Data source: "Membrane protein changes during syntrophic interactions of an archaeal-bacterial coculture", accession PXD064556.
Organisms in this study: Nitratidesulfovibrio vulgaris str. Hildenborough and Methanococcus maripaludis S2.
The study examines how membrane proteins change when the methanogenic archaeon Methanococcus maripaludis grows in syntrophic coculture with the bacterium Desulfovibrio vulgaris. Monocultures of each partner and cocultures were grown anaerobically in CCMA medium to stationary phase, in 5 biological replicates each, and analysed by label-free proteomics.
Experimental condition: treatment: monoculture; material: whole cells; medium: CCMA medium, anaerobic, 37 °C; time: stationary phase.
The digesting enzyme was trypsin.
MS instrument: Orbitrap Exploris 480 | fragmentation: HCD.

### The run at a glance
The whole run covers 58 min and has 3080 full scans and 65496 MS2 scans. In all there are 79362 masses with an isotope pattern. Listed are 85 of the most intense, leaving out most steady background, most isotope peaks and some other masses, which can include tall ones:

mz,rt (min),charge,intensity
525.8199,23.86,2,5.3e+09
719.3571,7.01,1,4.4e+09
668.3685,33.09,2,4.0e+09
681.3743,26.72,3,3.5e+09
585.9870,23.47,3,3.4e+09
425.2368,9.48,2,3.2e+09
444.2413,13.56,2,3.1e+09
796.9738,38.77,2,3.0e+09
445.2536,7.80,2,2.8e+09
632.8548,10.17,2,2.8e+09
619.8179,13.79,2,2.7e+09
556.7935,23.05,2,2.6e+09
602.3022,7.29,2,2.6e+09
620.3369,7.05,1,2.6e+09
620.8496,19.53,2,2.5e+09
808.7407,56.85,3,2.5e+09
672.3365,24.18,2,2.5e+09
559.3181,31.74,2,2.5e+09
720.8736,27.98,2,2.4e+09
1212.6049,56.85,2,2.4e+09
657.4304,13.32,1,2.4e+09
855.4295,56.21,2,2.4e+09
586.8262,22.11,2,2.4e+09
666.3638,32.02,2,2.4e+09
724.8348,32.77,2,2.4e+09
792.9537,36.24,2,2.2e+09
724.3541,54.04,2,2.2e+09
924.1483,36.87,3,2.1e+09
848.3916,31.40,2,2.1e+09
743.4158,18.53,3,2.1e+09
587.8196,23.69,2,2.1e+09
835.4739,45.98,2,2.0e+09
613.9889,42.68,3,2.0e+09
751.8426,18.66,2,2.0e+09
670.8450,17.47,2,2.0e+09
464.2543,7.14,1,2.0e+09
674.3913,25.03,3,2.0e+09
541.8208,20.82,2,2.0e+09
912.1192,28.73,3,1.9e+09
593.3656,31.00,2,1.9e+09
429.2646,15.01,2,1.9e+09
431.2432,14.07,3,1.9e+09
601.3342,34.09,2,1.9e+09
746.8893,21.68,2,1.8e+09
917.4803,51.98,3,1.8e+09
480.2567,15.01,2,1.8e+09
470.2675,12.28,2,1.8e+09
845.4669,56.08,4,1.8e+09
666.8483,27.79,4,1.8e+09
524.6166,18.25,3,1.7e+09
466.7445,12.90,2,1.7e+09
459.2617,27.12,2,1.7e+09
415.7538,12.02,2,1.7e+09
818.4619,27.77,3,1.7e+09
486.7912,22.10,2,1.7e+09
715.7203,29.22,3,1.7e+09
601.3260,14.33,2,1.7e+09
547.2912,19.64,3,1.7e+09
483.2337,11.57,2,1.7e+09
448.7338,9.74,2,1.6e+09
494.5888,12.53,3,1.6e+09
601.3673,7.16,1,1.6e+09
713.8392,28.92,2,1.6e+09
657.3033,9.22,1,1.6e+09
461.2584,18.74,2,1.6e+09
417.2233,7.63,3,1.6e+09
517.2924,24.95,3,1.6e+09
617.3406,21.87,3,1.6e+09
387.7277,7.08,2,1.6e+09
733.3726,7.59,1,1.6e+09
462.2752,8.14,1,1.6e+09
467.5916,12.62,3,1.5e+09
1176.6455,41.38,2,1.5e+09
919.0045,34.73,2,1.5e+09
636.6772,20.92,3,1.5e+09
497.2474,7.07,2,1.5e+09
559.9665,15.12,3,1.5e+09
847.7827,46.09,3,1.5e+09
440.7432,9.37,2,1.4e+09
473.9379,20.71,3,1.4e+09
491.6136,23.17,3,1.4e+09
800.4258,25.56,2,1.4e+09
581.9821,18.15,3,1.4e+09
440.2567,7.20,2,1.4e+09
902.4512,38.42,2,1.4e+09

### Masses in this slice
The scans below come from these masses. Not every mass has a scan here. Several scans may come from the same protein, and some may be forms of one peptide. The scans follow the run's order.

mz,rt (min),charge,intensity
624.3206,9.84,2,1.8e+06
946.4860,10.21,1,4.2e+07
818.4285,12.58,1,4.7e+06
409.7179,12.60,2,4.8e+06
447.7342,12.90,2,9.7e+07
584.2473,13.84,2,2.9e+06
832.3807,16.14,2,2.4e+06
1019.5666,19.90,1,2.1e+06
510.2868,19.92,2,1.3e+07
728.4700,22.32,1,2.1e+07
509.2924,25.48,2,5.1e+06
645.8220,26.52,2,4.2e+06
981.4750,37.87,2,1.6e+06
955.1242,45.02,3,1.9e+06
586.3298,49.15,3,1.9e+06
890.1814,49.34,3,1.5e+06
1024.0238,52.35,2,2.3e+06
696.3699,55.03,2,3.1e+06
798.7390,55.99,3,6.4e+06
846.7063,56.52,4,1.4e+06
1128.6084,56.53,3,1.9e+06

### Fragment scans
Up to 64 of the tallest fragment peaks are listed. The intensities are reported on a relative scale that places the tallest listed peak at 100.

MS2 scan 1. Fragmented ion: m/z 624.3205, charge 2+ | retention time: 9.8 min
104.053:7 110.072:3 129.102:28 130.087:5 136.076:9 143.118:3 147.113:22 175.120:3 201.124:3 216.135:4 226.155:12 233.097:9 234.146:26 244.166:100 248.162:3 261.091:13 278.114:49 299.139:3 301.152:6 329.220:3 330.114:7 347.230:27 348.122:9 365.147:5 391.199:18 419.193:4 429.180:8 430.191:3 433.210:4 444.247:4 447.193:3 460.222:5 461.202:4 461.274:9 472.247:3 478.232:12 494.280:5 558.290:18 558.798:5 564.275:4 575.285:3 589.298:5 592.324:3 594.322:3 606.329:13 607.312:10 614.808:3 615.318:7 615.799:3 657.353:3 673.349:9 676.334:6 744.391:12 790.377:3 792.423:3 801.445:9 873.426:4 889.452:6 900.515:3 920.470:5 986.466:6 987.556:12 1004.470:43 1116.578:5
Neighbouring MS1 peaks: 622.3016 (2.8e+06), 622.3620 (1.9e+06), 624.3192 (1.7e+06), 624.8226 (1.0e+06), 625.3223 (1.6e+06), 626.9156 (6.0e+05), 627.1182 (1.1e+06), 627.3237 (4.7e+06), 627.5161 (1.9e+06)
Assignments: 147.11 y(1) +K; 244.17 y(2) +P; 673.35 y(6); 801.45 y(7) +K; 900.52 y(8) +V; 987.56 y(9) +S; 494.28 y(9)(2+); 1116.58 y(10) +E; 558.80 y(10)(2+); 261.09 b(2) +ME; 348.12 b(3) +S; 447.19 b(4) +V; 575.29 b(5) +K; 676.33 b(6) +T; 790.38 b(7) +N; 889.45 b(8) +V; 1004.47 b(9) +D; 129.10 y(1)-H2O; 130.09 y(1)-NH3; 226.16 y(2)-H2O; 330.11 b(3)-H2O; 429.18 b(4)-H2O; 986.47 b(9)-H2O; 233.10 a(2); 615.32 prec-H2O(2+); 615.80 prec-NH3(2+); 329.22 int. VKT; 430.19 int. TNVD; 444.25 int. ESVK; 104.05 imm(M)
Best match: MESVKTNVDPK - very strong

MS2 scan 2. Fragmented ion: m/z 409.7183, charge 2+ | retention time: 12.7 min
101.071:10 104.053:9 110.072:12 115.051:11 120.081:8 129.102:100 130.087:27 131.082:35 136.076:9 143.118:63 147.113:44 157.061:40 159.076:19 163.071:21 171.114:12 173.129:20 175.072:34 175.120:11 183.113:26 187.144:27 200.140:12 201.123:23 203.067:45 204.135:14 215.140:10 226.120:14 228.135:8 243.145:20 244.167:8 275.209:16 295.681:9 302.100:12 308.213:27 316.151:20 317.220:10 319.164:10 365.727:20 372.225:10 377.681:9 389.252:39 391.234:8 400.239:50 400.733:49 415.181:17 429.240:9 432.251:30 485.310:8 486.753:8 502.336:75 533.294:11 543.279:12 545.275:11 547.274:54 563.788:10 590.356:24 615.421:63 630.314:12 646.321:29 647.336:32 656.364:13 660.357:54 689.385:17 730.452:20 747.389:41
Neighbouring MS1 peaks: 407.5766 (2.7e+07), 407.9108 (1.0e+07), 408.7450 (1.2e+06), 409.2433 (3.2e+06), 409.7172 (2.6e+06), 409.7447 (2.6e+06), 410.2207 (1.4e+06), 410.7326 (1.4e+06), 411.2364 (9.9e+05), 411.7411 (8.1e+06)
Assignments: 147.11 y(1) +K; 317.22 y(3) +AV; 432.25 y(4) +D; 547.27 y(5) +D; 660.36 y(6) +L; 747.39 y(7) +S; 159.08 b(2) +AS; 129.10 y(1)-H2O; 130.09 y(1)-NH3; 131.08 a(2); 244.17 a(3); 302.10 int. DDA; 316.15 int. SLD; 415.18 int. LDDA
Best match: ASLDDAVK - strong

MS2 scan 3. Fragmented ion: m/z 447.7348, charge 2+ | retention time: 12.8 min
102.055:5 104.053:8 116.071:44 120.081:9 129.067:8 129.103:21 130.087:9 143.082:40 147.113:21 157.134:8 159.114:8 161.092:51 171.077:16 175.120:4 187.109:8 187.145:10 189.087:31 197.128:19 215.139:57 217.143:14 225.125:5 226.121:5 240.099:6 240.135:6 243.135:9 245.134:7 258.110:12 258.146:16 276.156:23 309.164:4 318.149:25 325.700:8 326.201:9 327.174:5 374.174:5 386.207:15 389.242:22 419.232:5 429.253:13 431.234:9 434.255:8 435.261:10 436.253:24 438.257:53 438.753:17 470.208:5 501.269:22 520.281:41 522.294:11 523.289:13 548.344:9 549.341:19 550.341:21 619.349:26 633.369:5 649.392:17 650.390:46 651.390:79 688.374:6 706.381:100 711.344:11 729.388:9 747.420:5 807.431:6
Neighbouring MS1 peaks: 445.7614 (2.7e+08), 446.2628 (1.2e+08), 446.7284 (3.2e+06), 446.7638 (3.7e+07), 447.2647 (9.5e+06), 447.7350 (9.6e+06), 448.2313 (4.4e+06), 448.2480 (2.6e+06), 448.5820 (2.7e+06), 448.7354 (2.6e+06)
Assignments: 147.11 y(1) +K; 276.16 y(2) +E; 389.24 y(3) +I; 520.28 y(4) +M; 619.35 y(5) +V; 706.38 y(6) +S; 807.43 y(7) +T; 189.09 b(2) +ST; 129.10 y(1)-H2O; 130.09 y(1)-NH3; 258.15 y(2)-H2O; 688.37 y(6)-H2O; 171.08 b(2)-H2O; 258.11 b(3)-H2O; 161.09 a(2); 318.15 int. SVM; 374.17 int. MIE; 431.23 int. SVMI; 102.06 imm(E); 104.05 imm(M)
Best match: STSVMIEK - very strong

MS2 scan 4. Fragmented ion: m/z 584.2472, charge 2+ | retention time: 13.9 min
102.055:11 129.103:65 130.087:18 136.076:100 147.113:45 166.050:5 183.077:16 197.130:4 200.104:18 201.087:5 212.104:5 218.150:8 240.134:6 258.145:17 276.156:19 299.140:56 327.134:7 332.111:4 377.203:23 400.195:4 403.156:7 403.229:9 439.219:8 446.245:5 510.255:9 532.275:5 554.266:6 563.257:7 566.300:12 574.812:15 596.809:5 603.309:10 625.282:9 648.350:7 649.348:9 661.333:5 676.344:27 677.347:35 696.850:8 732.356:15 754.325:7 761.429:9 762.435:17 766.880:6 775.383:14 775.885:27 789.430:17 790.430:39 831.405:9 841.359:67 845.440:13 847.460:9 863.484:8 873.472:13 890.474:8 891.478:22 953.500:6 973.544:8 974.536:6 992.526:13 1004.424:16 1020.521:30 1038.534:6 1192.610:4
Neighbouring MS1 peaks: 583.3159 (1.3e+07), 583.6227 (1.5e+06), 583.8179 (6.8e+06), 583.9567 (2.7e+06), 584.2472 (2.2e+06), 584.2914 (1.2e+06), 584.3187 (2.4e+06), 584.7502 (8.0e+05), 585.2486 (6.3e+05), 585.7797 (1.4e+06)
Assignments: 147.11 y(1) +K; 276.16 y(2) +E; 439.22 y(3) +Y; 510.26 y(4) +A; 625.28 y(5) +D; 754.33 y(6) +E; 841.36 y(7) +S; 1004.42 y(8) +Y; 327.13 b(2) +YY; 129.10 y(1)-H2O; 130.09 y(1)-NH3; 258.15 y(2)-H2O; 299.14 a(2); 332.11 int. SED; 102.06 imm(E); 136.08 imm(Y)
Best match: YYSEDAYEK - very strong
Likely co-fragmented peptide: AQGTAESMKIEAEGQAK/3 at m/z 583.62, with 200.10 b(2); 218.15 y(2); 403.23 y(4); 532.28 y(5); 603.31 y(6); 732.36 y(7); 845.44 y(8)

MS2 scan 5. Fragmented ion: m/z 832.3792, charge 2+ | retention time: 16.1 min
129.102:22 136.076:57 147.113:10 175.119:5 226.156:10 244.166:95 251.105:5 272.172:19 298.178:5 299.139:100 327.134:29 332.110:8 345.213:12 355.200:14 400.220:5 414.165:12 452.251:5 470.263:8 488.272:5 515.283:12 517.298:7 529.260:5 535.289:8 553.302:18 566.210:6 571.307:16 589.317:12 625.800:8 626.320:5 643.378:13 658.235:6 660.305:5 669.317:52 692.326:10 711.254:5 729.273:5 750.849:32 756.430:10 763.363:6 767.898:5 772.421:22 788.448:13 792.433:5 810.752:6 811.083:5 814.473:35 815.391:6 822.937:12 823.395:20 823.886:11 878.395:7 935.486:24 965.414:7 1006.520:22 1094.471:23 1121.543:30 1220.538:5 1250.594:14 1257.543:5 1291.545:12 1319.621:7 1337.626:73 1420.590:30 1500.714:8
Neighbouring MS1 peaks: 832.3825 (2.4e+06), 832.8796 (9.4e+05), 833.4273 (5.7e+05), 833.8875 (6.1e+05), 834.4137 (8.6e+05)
Relative to scan 4, this peptide measures about 496.26 Da heavier. Shared peaks include that scan's b(2) and y(1). Shifted by that mass: that scan's y(2) to 772.42 (y(7) here), y(3) to 935.49 (y(8) here), y(4) to 1006.52 (y(9) here), y(5) to 1121.54 (y(10) here), y(6) to 1250.59 (y(11) here).
Assignments: 147.11 y(1) +K; 244.17 y(2) +P; 515.28 y(5) +AAE; 643.38 y(6) +K; 772.42 y(7) +E; 935.49 y(8) +Y; 1006.52 y(9) +A; 1121.54 y(10) +D; 1250.59 y(11) +E; 625.80 y(11)(2+); 1337.63 y(12) +S; 669.32 y(12)(2+); 750.85 y(13)(2+) +Y; 327.13 b(2) +YY; 414.17 b(3) +S; 658.24 b(5) +ED; 729.27 b(6) +A; 1291.55 b(11); 1420.59 b(12) +E; 129.10 y(1)-H2O; 226.16 y(2)-H2O; 355.20 y(3)-H2O; 1319.62 y(12)-H2O; 660.31 y(12)-H2O(2+); 711.25 b(6)-H2O; 299.14 a(2); 251.11 int. YS; 332.11 int. SED; 400.22 int. EKAA; 136.08 imm(Y)
Best match: YYSEDAYEKAAEPK - very strong

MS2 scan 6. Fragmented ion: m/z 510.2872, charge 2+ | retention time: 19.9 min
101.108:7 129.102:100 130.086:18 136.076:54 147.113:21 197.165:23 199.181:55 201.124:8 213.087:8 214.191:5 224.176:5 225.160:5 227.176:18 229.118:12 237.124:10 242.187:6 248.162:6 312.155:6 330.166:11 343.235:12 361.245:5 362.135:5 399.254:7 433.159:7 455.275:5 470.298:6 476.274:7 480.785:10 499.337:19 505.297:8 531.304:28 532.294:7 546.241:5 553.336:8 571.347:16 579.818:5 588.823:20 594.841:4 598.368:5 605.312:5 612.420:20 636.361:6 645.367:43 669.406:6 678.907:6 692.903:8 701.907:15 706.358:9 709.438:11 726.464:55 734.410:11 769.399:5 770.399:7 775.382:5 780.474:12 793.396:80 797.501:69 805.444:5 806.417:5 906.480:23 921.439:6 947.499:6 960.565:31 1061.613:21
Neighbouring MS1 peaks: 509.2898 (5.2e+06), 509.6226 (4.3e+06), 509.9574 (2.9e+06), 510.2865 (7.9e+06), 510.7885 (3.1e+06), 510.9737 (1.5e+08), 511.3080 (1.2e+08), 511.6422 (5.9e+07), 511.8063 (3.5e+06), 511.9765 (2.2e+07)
Assignments: 147.11 y(1) +K; 248.16 y(2) +T; 361.25 y(3) +L; 476.27 y(4) +D; 605.31 y(5) +E; 706.36 y(6) +T; 793.40 y(7) +S; 906.48 y(8) +L; 227.18 b(2) +IL; 129.10 y(1)-H2O; 130.09 y(1)-NH3; 343.24 y(3)-H2O; 775.38 y(7)-H2O; 199.18 a(2); 312.16 int. DLT-H2O; 330.17 int. DLT; 433.16 int. STED; 101.11 imm(K)
Best match: ILSTEDLTK - very strong
Likely co-fragmented peptide: KILDTYANIRPVK/3 at m/z 510.97, with 242.19 b(2); 470.30 b(4); 499.34 y(4); 571.35 b(5); 612.42 y(5); 726.46 y(6); 734.41 b(6); 797.50 y(7); 805.44 b(7); 960.57 y(8); 1061.61 y(9)

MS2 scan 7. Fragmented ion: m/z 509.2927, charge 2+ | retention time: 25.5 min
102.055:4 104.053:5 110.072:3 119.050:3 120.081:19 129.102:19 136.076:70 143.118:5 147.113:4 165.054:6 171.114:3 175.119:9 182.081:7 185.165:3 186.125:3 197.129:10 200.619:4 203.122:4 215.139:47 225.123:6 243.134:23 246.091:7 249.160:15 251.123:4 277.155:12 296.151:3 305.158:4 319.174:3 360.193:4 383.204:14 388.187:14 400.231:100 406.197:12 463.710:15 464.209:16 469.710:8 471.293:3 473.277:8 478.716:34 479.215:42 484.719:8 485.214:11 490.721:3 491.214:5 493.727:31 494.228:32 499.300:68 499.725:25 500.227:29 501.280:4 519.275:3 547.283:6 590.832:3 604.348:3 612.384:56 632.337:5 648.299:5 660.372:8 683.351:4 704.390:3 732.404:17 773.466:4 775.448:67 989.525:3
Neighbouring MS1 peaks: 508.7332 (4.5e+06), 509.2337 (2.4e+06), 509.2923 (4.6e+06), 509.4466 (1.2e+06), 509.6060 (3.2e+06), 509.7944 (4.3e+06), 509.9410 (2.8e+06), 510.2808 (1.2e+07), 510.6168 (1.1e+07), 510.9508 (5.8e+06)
Assignments: 175.12 y(1) +R; 400.23 y(4) +PGA; 200.62 y(4)(2+); 499.30 y(5) +V; 612.38 y(6) +I; 775.45 y(7) +Y; 243.13 b(2) +EL; 406.20 b(3) +Y; 383.20 y(4)-NH3; 225.12 b(2)-H2O; 388.19 b(3)-H2O; 102.06 a(1); 215.14 a(2); 197.13 int. VP; 249.16 int. LY-CO; 277.16 int. LY; 473.28 int. YIVP; 136.08 imm(Y)
Best match: ELYIVPGAR - very strong

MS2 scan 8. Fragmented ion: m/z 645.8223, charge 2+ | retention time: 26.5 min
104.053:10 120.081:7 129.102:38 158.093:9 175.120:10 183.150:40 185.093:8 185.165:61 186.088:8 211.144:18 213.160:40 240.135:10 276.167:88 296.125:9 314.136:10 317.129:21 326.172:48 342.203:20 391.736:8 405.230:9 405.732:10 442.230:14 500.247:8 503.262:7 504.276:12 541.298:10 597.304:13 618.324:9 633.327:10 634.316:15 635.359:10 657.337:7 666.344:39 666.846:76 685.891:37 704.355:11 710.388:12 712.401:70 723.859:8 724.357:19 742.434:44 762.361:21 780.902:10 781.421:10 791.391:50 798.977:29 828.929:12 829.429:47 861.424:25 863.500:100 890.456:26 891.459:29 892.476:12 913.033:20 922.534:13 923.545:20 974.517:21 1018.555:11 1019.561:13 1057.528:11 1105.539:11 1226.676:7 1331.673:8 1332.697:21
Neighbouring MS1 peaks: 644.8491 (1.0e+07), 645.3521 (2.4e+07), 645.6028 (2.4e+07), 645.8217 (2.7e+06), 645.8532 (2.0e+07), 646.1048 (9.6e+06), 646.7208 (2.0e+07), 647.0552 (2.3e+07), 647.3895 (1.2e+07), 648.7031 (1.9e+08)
Assignments: 175.12 y(1) +R; 503.26 y(4) +AEQ; 762.36 y(6) +QM; 861.42 y(7) +V; 974.52 y(8) +L; 1105.54 y(9) +M; 186.09 b(2) +NA; 317.13 b(3) +M; 657.34 b(6) +LVQ; 158.09 a(2); 104.05 imm(M)
Best match: NAMLVQMAEQR - strong
Likely co-fragmented peptide: VLNKADAPLPLDPSEKVSAEIDTR/4 at m/z 645.35, with 213.16 b(2); 276.17 y(2); 504.28 y(4); 633.33 y(5); 704.36 y(6); 712.40 b(7); 791.39 y(7); 890.46 y(8); 922.53 b(9); 1018.56 y(9)

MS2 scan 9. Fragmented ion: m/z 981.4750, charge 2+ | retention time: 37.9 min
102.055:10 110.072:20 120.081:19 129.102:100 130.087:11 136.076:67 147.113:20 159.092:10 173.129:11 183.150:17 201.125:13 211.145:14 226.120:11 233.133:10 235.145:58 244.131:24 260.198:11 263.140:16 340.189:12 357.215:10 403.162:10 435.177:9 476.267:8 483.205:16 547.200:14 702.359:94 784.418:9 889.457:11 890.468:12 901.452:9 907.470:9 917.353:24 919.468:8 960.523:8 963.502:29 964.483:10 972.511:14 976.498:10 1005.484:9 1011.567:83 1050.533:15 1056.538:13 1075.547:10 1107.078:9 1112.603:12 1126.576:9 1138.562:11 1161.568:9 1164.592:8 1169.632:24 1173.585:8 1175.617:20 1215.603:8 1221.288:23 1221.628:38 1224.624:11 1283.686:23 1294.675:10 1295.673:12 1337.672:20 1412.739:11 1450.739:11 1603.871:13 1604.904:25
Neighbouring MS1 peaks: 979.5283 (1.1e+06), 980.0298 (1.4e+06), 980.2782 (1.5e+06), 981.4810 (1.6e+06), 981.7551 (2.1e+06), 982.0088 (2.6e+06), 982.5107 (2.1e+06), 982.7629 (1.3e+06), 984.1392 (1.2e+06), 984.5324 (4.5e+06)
Assignments: 476.27 y(4); 702.36 y(6) +PE; 1011.57 y(9) +PLV; 1112.60 y(10) +T; 1169.63 y(11) +G; 1283.69 y(12) +N; 1412.74 y(13) +E; 403.16 b(3) +WTD; 102.06 imm(E); 120.08 imm(F); 159.09 imm(W)
Best match: WTDFENGTPLVPEGFPR - very strong

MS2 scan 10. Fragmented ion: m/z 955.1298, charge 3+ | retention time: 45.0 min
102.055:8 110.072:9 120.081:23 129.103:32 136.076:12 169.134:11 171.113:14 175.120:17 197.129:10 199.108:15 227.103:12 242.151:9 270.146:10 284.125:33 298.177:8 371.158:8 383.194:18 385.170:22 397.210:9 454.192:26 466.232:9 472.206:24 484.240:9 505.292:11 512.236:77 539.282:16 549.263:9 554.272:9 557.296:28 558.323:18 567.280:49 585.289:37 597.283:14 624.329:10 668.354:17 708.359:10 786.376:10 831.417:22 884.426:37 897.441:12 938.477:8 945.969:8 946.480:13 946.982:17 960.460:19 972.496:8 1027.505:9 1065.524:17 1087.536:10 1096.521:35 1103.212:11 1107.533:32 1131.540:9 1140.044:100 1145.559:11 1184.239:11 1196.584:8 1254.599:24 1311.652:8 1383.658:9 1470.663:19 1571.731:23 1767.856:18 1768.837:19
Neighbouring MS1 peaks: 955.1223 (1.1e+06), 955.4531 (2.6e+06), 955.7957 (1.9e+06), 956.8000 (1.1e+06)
Assignments: 175.12 y(1) +R; 505.29 y(4) +AMK; 668.35 y(5) +Y; 831.42 y(6) +Y; 960.46 y(7) +E; 1107.53 y(8) +F; 554.27 y(8)(2+); 1254.60 y(9) +F; 1383.66 y(10) +E; 1470.66 y(11) +S; 1571.73 y(12) +T; 786.38 y(12)(2+); 1767.86 y(14) +PV; 884.43 y(14)(2+); 1140.04 y(19)(2+); 1196.58 y(20)(2+) +I; 199.11 b(2) +TP; 270.15 b(3) +A; 385.17 b(4) +D; 472.21 b(5) +S; 585.29 b(6) +I; 1096.52 b(11); 1131.54 y(19)-NH3(2+); 454.19 b(5)-H2O; 567.28 b(6)-H2O; 171.11 a(2); 242.15 a(3); 557.30 a(6); 169.13 int. PV-CO; 197.13 int. PV; 227.10 int. PE; 284.13 int. PAD; 298.18 int. SIP; 371.16 int. PADS; 383.19 int. GLDP; 397.21 int. IPEG; 484.24 int. PADSI; 512.24 int. PEGLD; 102.06 imm(E); 120.08 imm(F); 136.08 imm(Y)
Best match: TPADSIPEGLDPVTSEFFEYYAMKR - very strong

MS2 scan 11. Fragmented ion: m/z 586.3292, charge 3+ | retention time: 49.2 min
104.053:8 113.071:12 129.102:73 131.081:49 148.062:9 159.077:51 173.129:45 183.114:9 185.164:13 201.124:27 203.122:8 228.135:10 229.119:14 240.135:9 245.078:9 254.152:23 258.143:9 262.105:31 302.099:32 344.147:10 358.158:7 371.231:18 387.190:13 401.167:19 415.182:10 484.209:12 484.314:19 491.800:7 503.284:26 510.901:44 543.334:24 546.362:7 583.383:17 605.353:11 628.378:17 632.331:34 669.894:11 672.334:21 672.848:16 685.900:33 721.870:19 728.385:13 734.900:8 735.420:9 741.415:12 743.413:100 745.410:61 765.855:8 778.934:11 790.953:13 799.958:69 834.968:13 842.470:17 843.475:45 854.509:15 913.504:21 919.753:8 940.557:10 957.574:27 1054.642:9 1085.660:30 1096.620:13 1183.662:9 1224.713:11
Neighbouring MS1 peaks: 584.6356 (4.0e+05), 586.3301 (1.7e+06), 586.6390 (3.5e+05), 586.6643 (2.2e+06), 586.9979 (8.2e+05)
Assignments: 148.06 y(1) +E; 262.11 y(2) +N; 503.28 y(4) +KI; 632.33 y(5) +E; 745.41 y(6) +L; 957.57 y(8) +LV; 1085.66 y(9) +K; 543.33 y(9)(2+); 685.90 y(12)(2+) +DAV; 743.41 y(13)(2+) +D; 799.96 y(14)(2+) +L; 843.48 y(15)(2+) +S; 159.08 b(2) +AS; 387.19 b(4) +LD; 913.50 b(9); 245.08 y(2)-NH3; 358.16 y(3)-NH3; 728.39 y(6)-NH3; 734.90 y(13)-NH3(2+); 790.95 y(14)-H2O(2+); 834.97 y(15)-NH3(2+); 254.15 b(3)-H2O; 484.21 b(5)-H2O; 131.08 a(2); 173.13 int. SL-CO; 183.11 int. SL-H2O; 201.12 int. SL; 228.14 int. IN; 229.12 int. LD; 302.10 int. DDA; 344.15 int. LDD; 371.23 int. LEK; 401.17 int. DDAV; 415.18 int. LDDA; 484.31 int. LEKI
Best match: ASLDDAVKLVLEKINE - very strong

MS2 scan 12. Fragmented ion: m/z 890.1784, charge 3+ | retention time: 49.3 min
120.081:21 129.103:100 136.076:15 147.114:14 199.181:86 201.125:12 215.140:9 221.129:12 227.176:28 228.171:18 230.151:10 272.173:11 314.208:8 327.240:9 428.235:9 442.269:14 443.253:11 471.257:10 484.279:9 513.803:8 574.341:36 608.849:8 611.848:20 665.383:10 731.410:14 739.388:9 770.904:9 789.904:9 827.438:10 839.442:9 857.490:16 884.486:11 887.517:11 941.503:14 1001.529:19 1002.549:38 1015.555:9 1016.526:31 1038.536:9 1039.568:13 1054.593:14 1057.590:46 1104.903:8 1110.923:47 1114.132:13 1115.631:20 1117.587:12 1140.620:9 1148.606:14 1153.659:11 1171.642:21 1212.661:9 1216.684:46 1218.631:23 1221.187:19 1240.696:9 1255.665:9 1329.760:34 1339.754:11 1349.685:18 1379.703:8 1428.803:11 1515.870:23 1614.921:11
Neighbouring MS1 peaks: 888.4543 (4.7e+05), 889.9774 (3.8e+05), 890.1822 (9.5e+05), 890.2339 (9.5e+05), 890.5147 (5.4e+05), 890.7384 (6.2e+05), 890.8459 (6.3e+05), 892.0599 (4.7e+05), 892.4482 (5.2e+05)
Assignments: 147.11 y(1) +K; 887.52 y(8); 1002.55 y(9) +D; 1115.63 y(10) +L; 1216.68 y(11) +T; 608.85 y(11)(2+); 1329.76 y(12) +I; 665.38 y(12)(2+); 1428.80 y(13) +V; 1515.87 y(14) +S; 1614.92 y(15) +V; 1057.59 y(21)(2+); 1114.13 y(22)(2+) +I; 1171.64 y(23)(2+) +D; 1221.19 y(24)(2+) +V; 228.17 b(2) +VK; 327.24 b(3) +V; 442.27 b(4) +D; 941.50 b(10); 471.26 b(10)(2+); 1054.59 b(11) +I; 1153.66 b(12) +V; 1240.70 b(13) +S; 1339.75 b(14) +V; 129.10 y(1)-H2O; 1212.66 y(24)-NH3(2+); 611.85 b(13)-H2O(2+); 884.49 prec-NH3(3+); 215.14 int. TI; 314.21 int. TIV; 443.25 int. ITLD
Best match: VKVDIGGGNTIVSVITLDAEKELGLK - very strong

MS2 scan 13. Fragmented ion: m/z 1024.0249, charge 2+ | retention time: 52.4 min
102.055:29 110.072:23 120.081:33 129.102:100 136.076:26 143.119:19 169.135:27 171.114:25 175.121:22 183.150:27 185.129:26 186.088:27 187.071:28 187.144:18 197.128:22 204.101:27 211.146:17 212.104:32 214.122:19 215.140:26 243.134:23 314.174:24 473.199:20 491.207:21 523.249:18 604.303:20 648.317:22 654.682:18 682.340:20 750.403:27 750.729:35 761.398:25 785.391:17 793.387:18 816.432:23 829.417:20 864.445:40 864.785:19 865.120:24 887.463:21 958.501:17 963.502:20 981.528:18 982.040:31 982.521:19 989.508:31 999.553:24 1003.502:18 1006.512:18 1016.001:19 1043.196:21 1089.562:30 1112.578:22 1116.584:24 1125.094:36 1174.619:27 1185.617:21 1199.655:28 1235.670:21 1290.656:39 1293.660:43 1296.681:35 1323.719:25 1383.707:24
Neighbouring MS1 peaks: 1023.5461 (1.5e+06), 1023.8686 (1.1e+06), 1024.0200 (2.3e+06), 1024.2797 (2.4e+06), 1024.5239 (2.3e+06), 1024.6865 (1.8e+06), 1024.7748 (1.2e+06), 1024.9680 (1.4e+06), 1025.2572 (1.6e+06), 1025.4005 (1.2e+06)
Assignments: no assignments
Best match: unassigned

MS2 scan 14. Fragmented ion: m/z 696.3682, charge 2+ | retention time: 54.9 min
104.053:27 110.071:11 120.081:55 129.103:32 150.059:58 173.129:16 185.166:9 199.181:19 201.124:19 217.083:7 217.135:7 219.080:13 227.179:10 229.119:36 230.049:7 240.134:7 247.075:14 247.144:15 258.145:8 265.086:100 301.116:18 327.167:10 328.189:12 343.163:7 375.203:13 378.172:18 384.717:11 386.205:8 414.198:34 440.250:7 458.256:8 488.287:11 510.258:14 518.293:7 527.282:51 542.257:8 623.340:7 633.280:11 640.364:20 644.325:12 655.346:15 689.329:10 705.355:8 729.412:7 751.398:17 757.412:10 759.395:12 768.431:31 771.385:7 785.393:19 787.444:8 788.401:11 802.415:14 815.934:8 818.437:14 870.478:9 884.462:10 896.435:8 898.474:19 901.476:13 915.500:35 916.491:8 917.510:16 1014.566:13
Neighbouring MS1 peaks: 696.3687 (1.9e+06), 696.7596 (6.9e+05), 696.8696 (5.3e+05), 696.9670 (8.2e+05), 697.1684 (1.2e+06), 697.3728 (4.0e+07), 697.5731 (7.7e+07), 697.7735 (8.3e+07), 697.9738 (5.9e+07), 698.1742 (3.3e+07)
Assignments: no assignments
Best match: no reliable match

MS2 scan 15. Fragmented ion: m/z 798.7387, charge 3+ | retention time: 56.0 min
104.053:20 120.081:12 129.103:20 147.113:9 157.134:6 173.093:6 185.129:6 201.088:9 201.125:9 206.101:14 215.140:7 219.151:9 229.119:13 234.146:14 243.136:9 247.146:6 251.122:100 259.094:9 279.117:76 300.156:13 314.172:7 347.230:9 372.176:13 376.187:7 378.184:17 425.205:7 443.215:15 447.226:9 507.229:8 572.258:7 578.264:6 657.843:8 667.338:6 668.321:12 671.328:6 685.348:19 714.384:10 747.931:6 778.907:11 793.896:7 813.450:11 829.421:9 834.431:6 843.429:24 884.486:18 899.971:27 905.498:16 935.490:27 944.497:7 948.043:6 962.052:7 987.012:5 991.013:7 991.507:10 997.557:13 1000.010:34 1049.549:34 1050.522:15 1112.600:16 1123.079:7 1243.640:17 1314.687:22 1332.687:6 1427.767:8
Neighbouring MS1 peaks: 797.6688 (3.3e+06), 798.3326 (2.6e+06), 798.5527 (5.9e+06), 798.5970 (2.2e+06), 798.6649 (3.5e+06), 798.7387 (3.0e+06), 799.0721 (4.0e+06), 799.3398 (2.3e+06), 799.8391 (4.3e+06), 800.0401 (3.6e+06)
Assignments: no assignments
Best match: unidentified

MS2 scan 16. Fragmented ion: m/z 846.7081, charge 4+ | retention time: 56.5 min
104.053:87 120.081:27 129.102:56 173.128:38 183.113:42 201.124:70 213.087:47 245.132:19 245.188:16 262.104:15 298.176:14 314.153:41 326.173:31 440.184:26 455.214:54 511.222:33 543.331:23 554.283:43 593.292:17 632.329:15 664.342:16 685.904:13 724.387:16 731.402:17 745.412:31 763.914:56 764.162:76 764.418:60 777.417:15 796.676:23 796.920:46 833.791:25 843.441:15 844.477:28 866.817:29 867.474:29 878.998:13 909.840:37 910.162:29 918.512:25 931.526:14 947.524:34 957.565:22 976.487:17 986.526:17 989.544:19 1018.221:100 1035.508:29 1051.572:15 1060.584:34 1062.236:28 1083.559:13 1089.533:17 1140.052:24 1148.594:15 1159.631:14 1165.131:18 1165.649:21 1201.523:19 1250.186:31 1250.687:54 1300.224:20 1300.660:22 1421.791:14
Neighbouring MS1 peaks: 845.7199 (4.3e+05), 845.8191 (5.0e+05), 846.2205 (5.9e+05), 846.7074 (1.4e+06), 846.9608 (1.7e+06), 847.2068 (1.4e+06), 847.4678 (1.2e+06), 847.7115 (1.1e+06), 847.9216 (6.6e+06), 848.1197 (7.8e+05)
Compared with scan 11, the neutral mass is about 1626.84 Da heavier. Recurring here: scan 11's y(2), y(5), y(6), y(8), y(9)(2+) and y(12)(2+).
Assignments: 262.10 y(2) +NE; 632.33 y(5) +EKI; 745.41 y(6) +L; 844.48 y(7) +V; 957.57 y(8) +L; 543.33 y(9)(2+) +K; 685.90 y(12)(2+) +DAV; 879.00 y(16)(2+); 1165.13 y(21)(2+); 1250.19 y(23)(2+) +GL; 833.79 y(23)(3+); 866.82 y(24)(3+) +V; 909.84 y(25)(3+) +E; 947.52 y(26)(3+) +I; 1018.22 y(28)(3+) +PD; 763.91 y(28)(4+); 796.68 y(29)(4+) +M; 201.12 b(2) +VT; 183.11 b(2)-H2O; 314.15 b(3)-H2O; 173.13 a(2); 326.17 int. PDI; 455.21 int. PDIE; 554.28 int. PDIEV; 104.05 imm(M); 764.16 y(28)(4+)+i; 764.42 y(28)(4+)+2i; 796.92 y(29)(4+)+i; 1250.69 y(23)(2+)+i
Best match: VTMPDIEVGLTDEVKASLDDAVKLVLEKINE - very strong

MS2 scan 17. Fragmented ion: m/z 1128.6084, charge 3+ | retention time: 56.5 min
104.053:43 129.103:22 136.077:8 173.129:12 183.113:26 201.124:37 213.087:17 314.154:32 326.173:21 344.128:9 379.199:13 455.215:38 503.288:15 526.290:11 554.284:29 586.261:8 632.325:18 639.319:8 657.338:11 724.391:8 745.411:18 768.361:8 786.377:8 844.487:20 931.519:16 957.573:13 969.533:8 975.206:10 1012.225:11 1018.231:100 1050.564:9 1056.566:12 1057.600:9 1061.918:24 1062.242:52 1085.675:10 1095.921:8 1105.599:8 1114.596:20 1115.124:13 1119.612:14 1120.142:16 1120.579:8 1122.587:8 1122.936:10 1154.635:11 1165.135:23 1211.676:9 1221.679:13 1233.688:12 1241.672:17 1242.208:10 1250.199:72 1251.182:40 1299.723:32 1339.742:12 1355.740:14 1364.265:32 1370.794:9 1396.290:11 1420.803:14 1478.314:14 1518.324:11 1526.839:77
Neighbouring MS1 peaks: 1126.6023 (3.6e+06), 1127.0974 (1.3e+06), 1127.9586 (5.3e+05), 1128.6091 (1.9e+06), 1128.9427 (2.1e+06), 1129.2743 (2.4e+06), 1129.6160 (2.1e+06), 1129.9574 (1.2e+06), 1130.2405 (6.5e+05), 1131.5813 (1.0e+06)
The same neutral mass as scan 16, at another charge and at about the same time. The peaks in common include scan 16's b(2), y(5), y(6), y(7), y(8), y(21)(2+), y(23)(2+) and y(28)(3+).
Assignments: 503.29 y(4); 632.33 y(5) +E; 745.41 y(6) +L; 844.49 y(7) +V; 957.57 y(8) +L; 1085.68 y(9) +K; 1370.79 y(12) +DAV; 1114.60 y(20)(2+); 1165.14 y(21)(2+) +T; 1221.68 y(22)(2+) +L; 1250.20 y(23)(2+) +G; 1299.72 y(24)(2+) +V; 1364.27 y(25)(2+) +E; 1420.80 y(26)(2+) +I; 1478.31 y(27)(2+) +D; 1526.84 y(28)(2+) +P; 1018.23 y(28)(3+); 201.12 b(2) +VT; 657.34 b(6); 786.38 b(7) +E; 1105.60 y(20)-H2O(2+); 1241.67 y(23)-NH3(2+); 1355.74 y(25)-NH3(2+); 1518.32 y(28)-NH3(2+); 183.11 b(2)-H2O; 314.15 b(3)-H2O; 639.32 b(6)-H2O; 768.36 b(7)-H2O; 173.13 a(2); 1122.59 prec-H2O(3+); 1122.94 prec-NH3(3+); 213.09 int. PD; 326.17 int. PDI; 455.22 int. PDIE; 554.28 int. PDIEV; 104.05 imm(M)
Best match: VTMPDIEVGLTDEVKASLDDAVKLVLEKINE - very strong

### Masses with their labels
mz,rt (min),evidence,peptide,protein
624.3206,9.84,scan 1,MESVKTNVDPK,Membrane protein (Q6LZ37)
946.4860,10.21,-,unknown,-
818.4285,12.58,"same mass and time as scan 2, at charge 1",ASLDDAVK,"Hydrogenase maturation protease, related (Q6LXL3)"
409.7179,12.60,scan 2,ASLDDAVK,"Hydrogenase maturation protease, related (Q6LXL3)"
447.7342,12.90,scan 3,STSVMIEK,Probable Molybdenum-pterin binding protein (Q6LZJ9)
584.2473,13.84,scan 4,YYSEDAYEK,Membrane protein (Q6LZ37)
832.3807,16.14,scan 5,YYSEDAYEKAAEPK,Membrane protein (Q6LZ37)
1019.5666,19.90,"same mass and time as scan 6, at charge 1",ILSTEDLTK,"Hydrogenase maturation protease, related (Q6LXL3)"
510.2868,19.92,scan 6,ILSTEDLTK,"Hydrogenase maturation protease, related (Q6LXL3)"
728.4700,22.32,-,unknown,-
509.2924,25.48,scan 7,ELYIVPGAR,Membrane protein (Q6LZ37)
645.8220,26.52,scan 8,NAMLVQMAEQR,Membrane protein (Q6LZ37)
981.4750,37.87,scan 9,WTDFENGTPLVPEGFPR,Membrane protein (Q6LZ37)
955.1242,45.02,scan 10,TPADSIPEGLDPVTSEFFEYYAMKR,Membrane protein (Q6LZ37)
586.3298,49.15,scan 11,ASLDDAVKLVLEKINE,"Hydrogenase maturation protease, related (Q6LXL3)"
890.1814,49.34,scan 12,VKVDIGGGNTIVSVITLDAEKELGLK,Probable Molybdenum-pterin binding protein (Q6LZJ9)
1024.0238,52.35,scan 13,unknown,-
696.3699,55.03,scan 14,unknown,-
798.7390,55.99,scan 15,unknown,-
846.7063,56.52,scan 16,VTMPDIEVGLTDEVKASLDDAVKLVLEKINE,"Hydrogenase maturation protease, related (Q6LXL3)"
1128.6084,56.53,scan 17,VTMPDIEVGLTDEVKASLDDAVKLVLEKINE,"Hydrogenase maturation protease, related (Q6LXL3)"

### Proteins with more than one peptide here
- Scans 1, 4, 5, 7, 8, 9 and 10: 7 peptides of Membrane protein (MMP0792, Q6LZ37). These scans cover residues 4-14, 183-235 and 282-304 of its 331 residues.
- Scans 2, 6, 11, 16 and 17: 4 peptides of Hydrogenase maturation protease, related (MMP1337, Q6LXL3). These scans cover residues 85-93 and 130-160 of its 160 residues.
- Scans 3 and 12: 2 peptides of Probable Molybdenum-pterin binding protein (MMP0628, Q6LZJ9). These scans cover residues 25-50 and 61-68 of its 68 residues.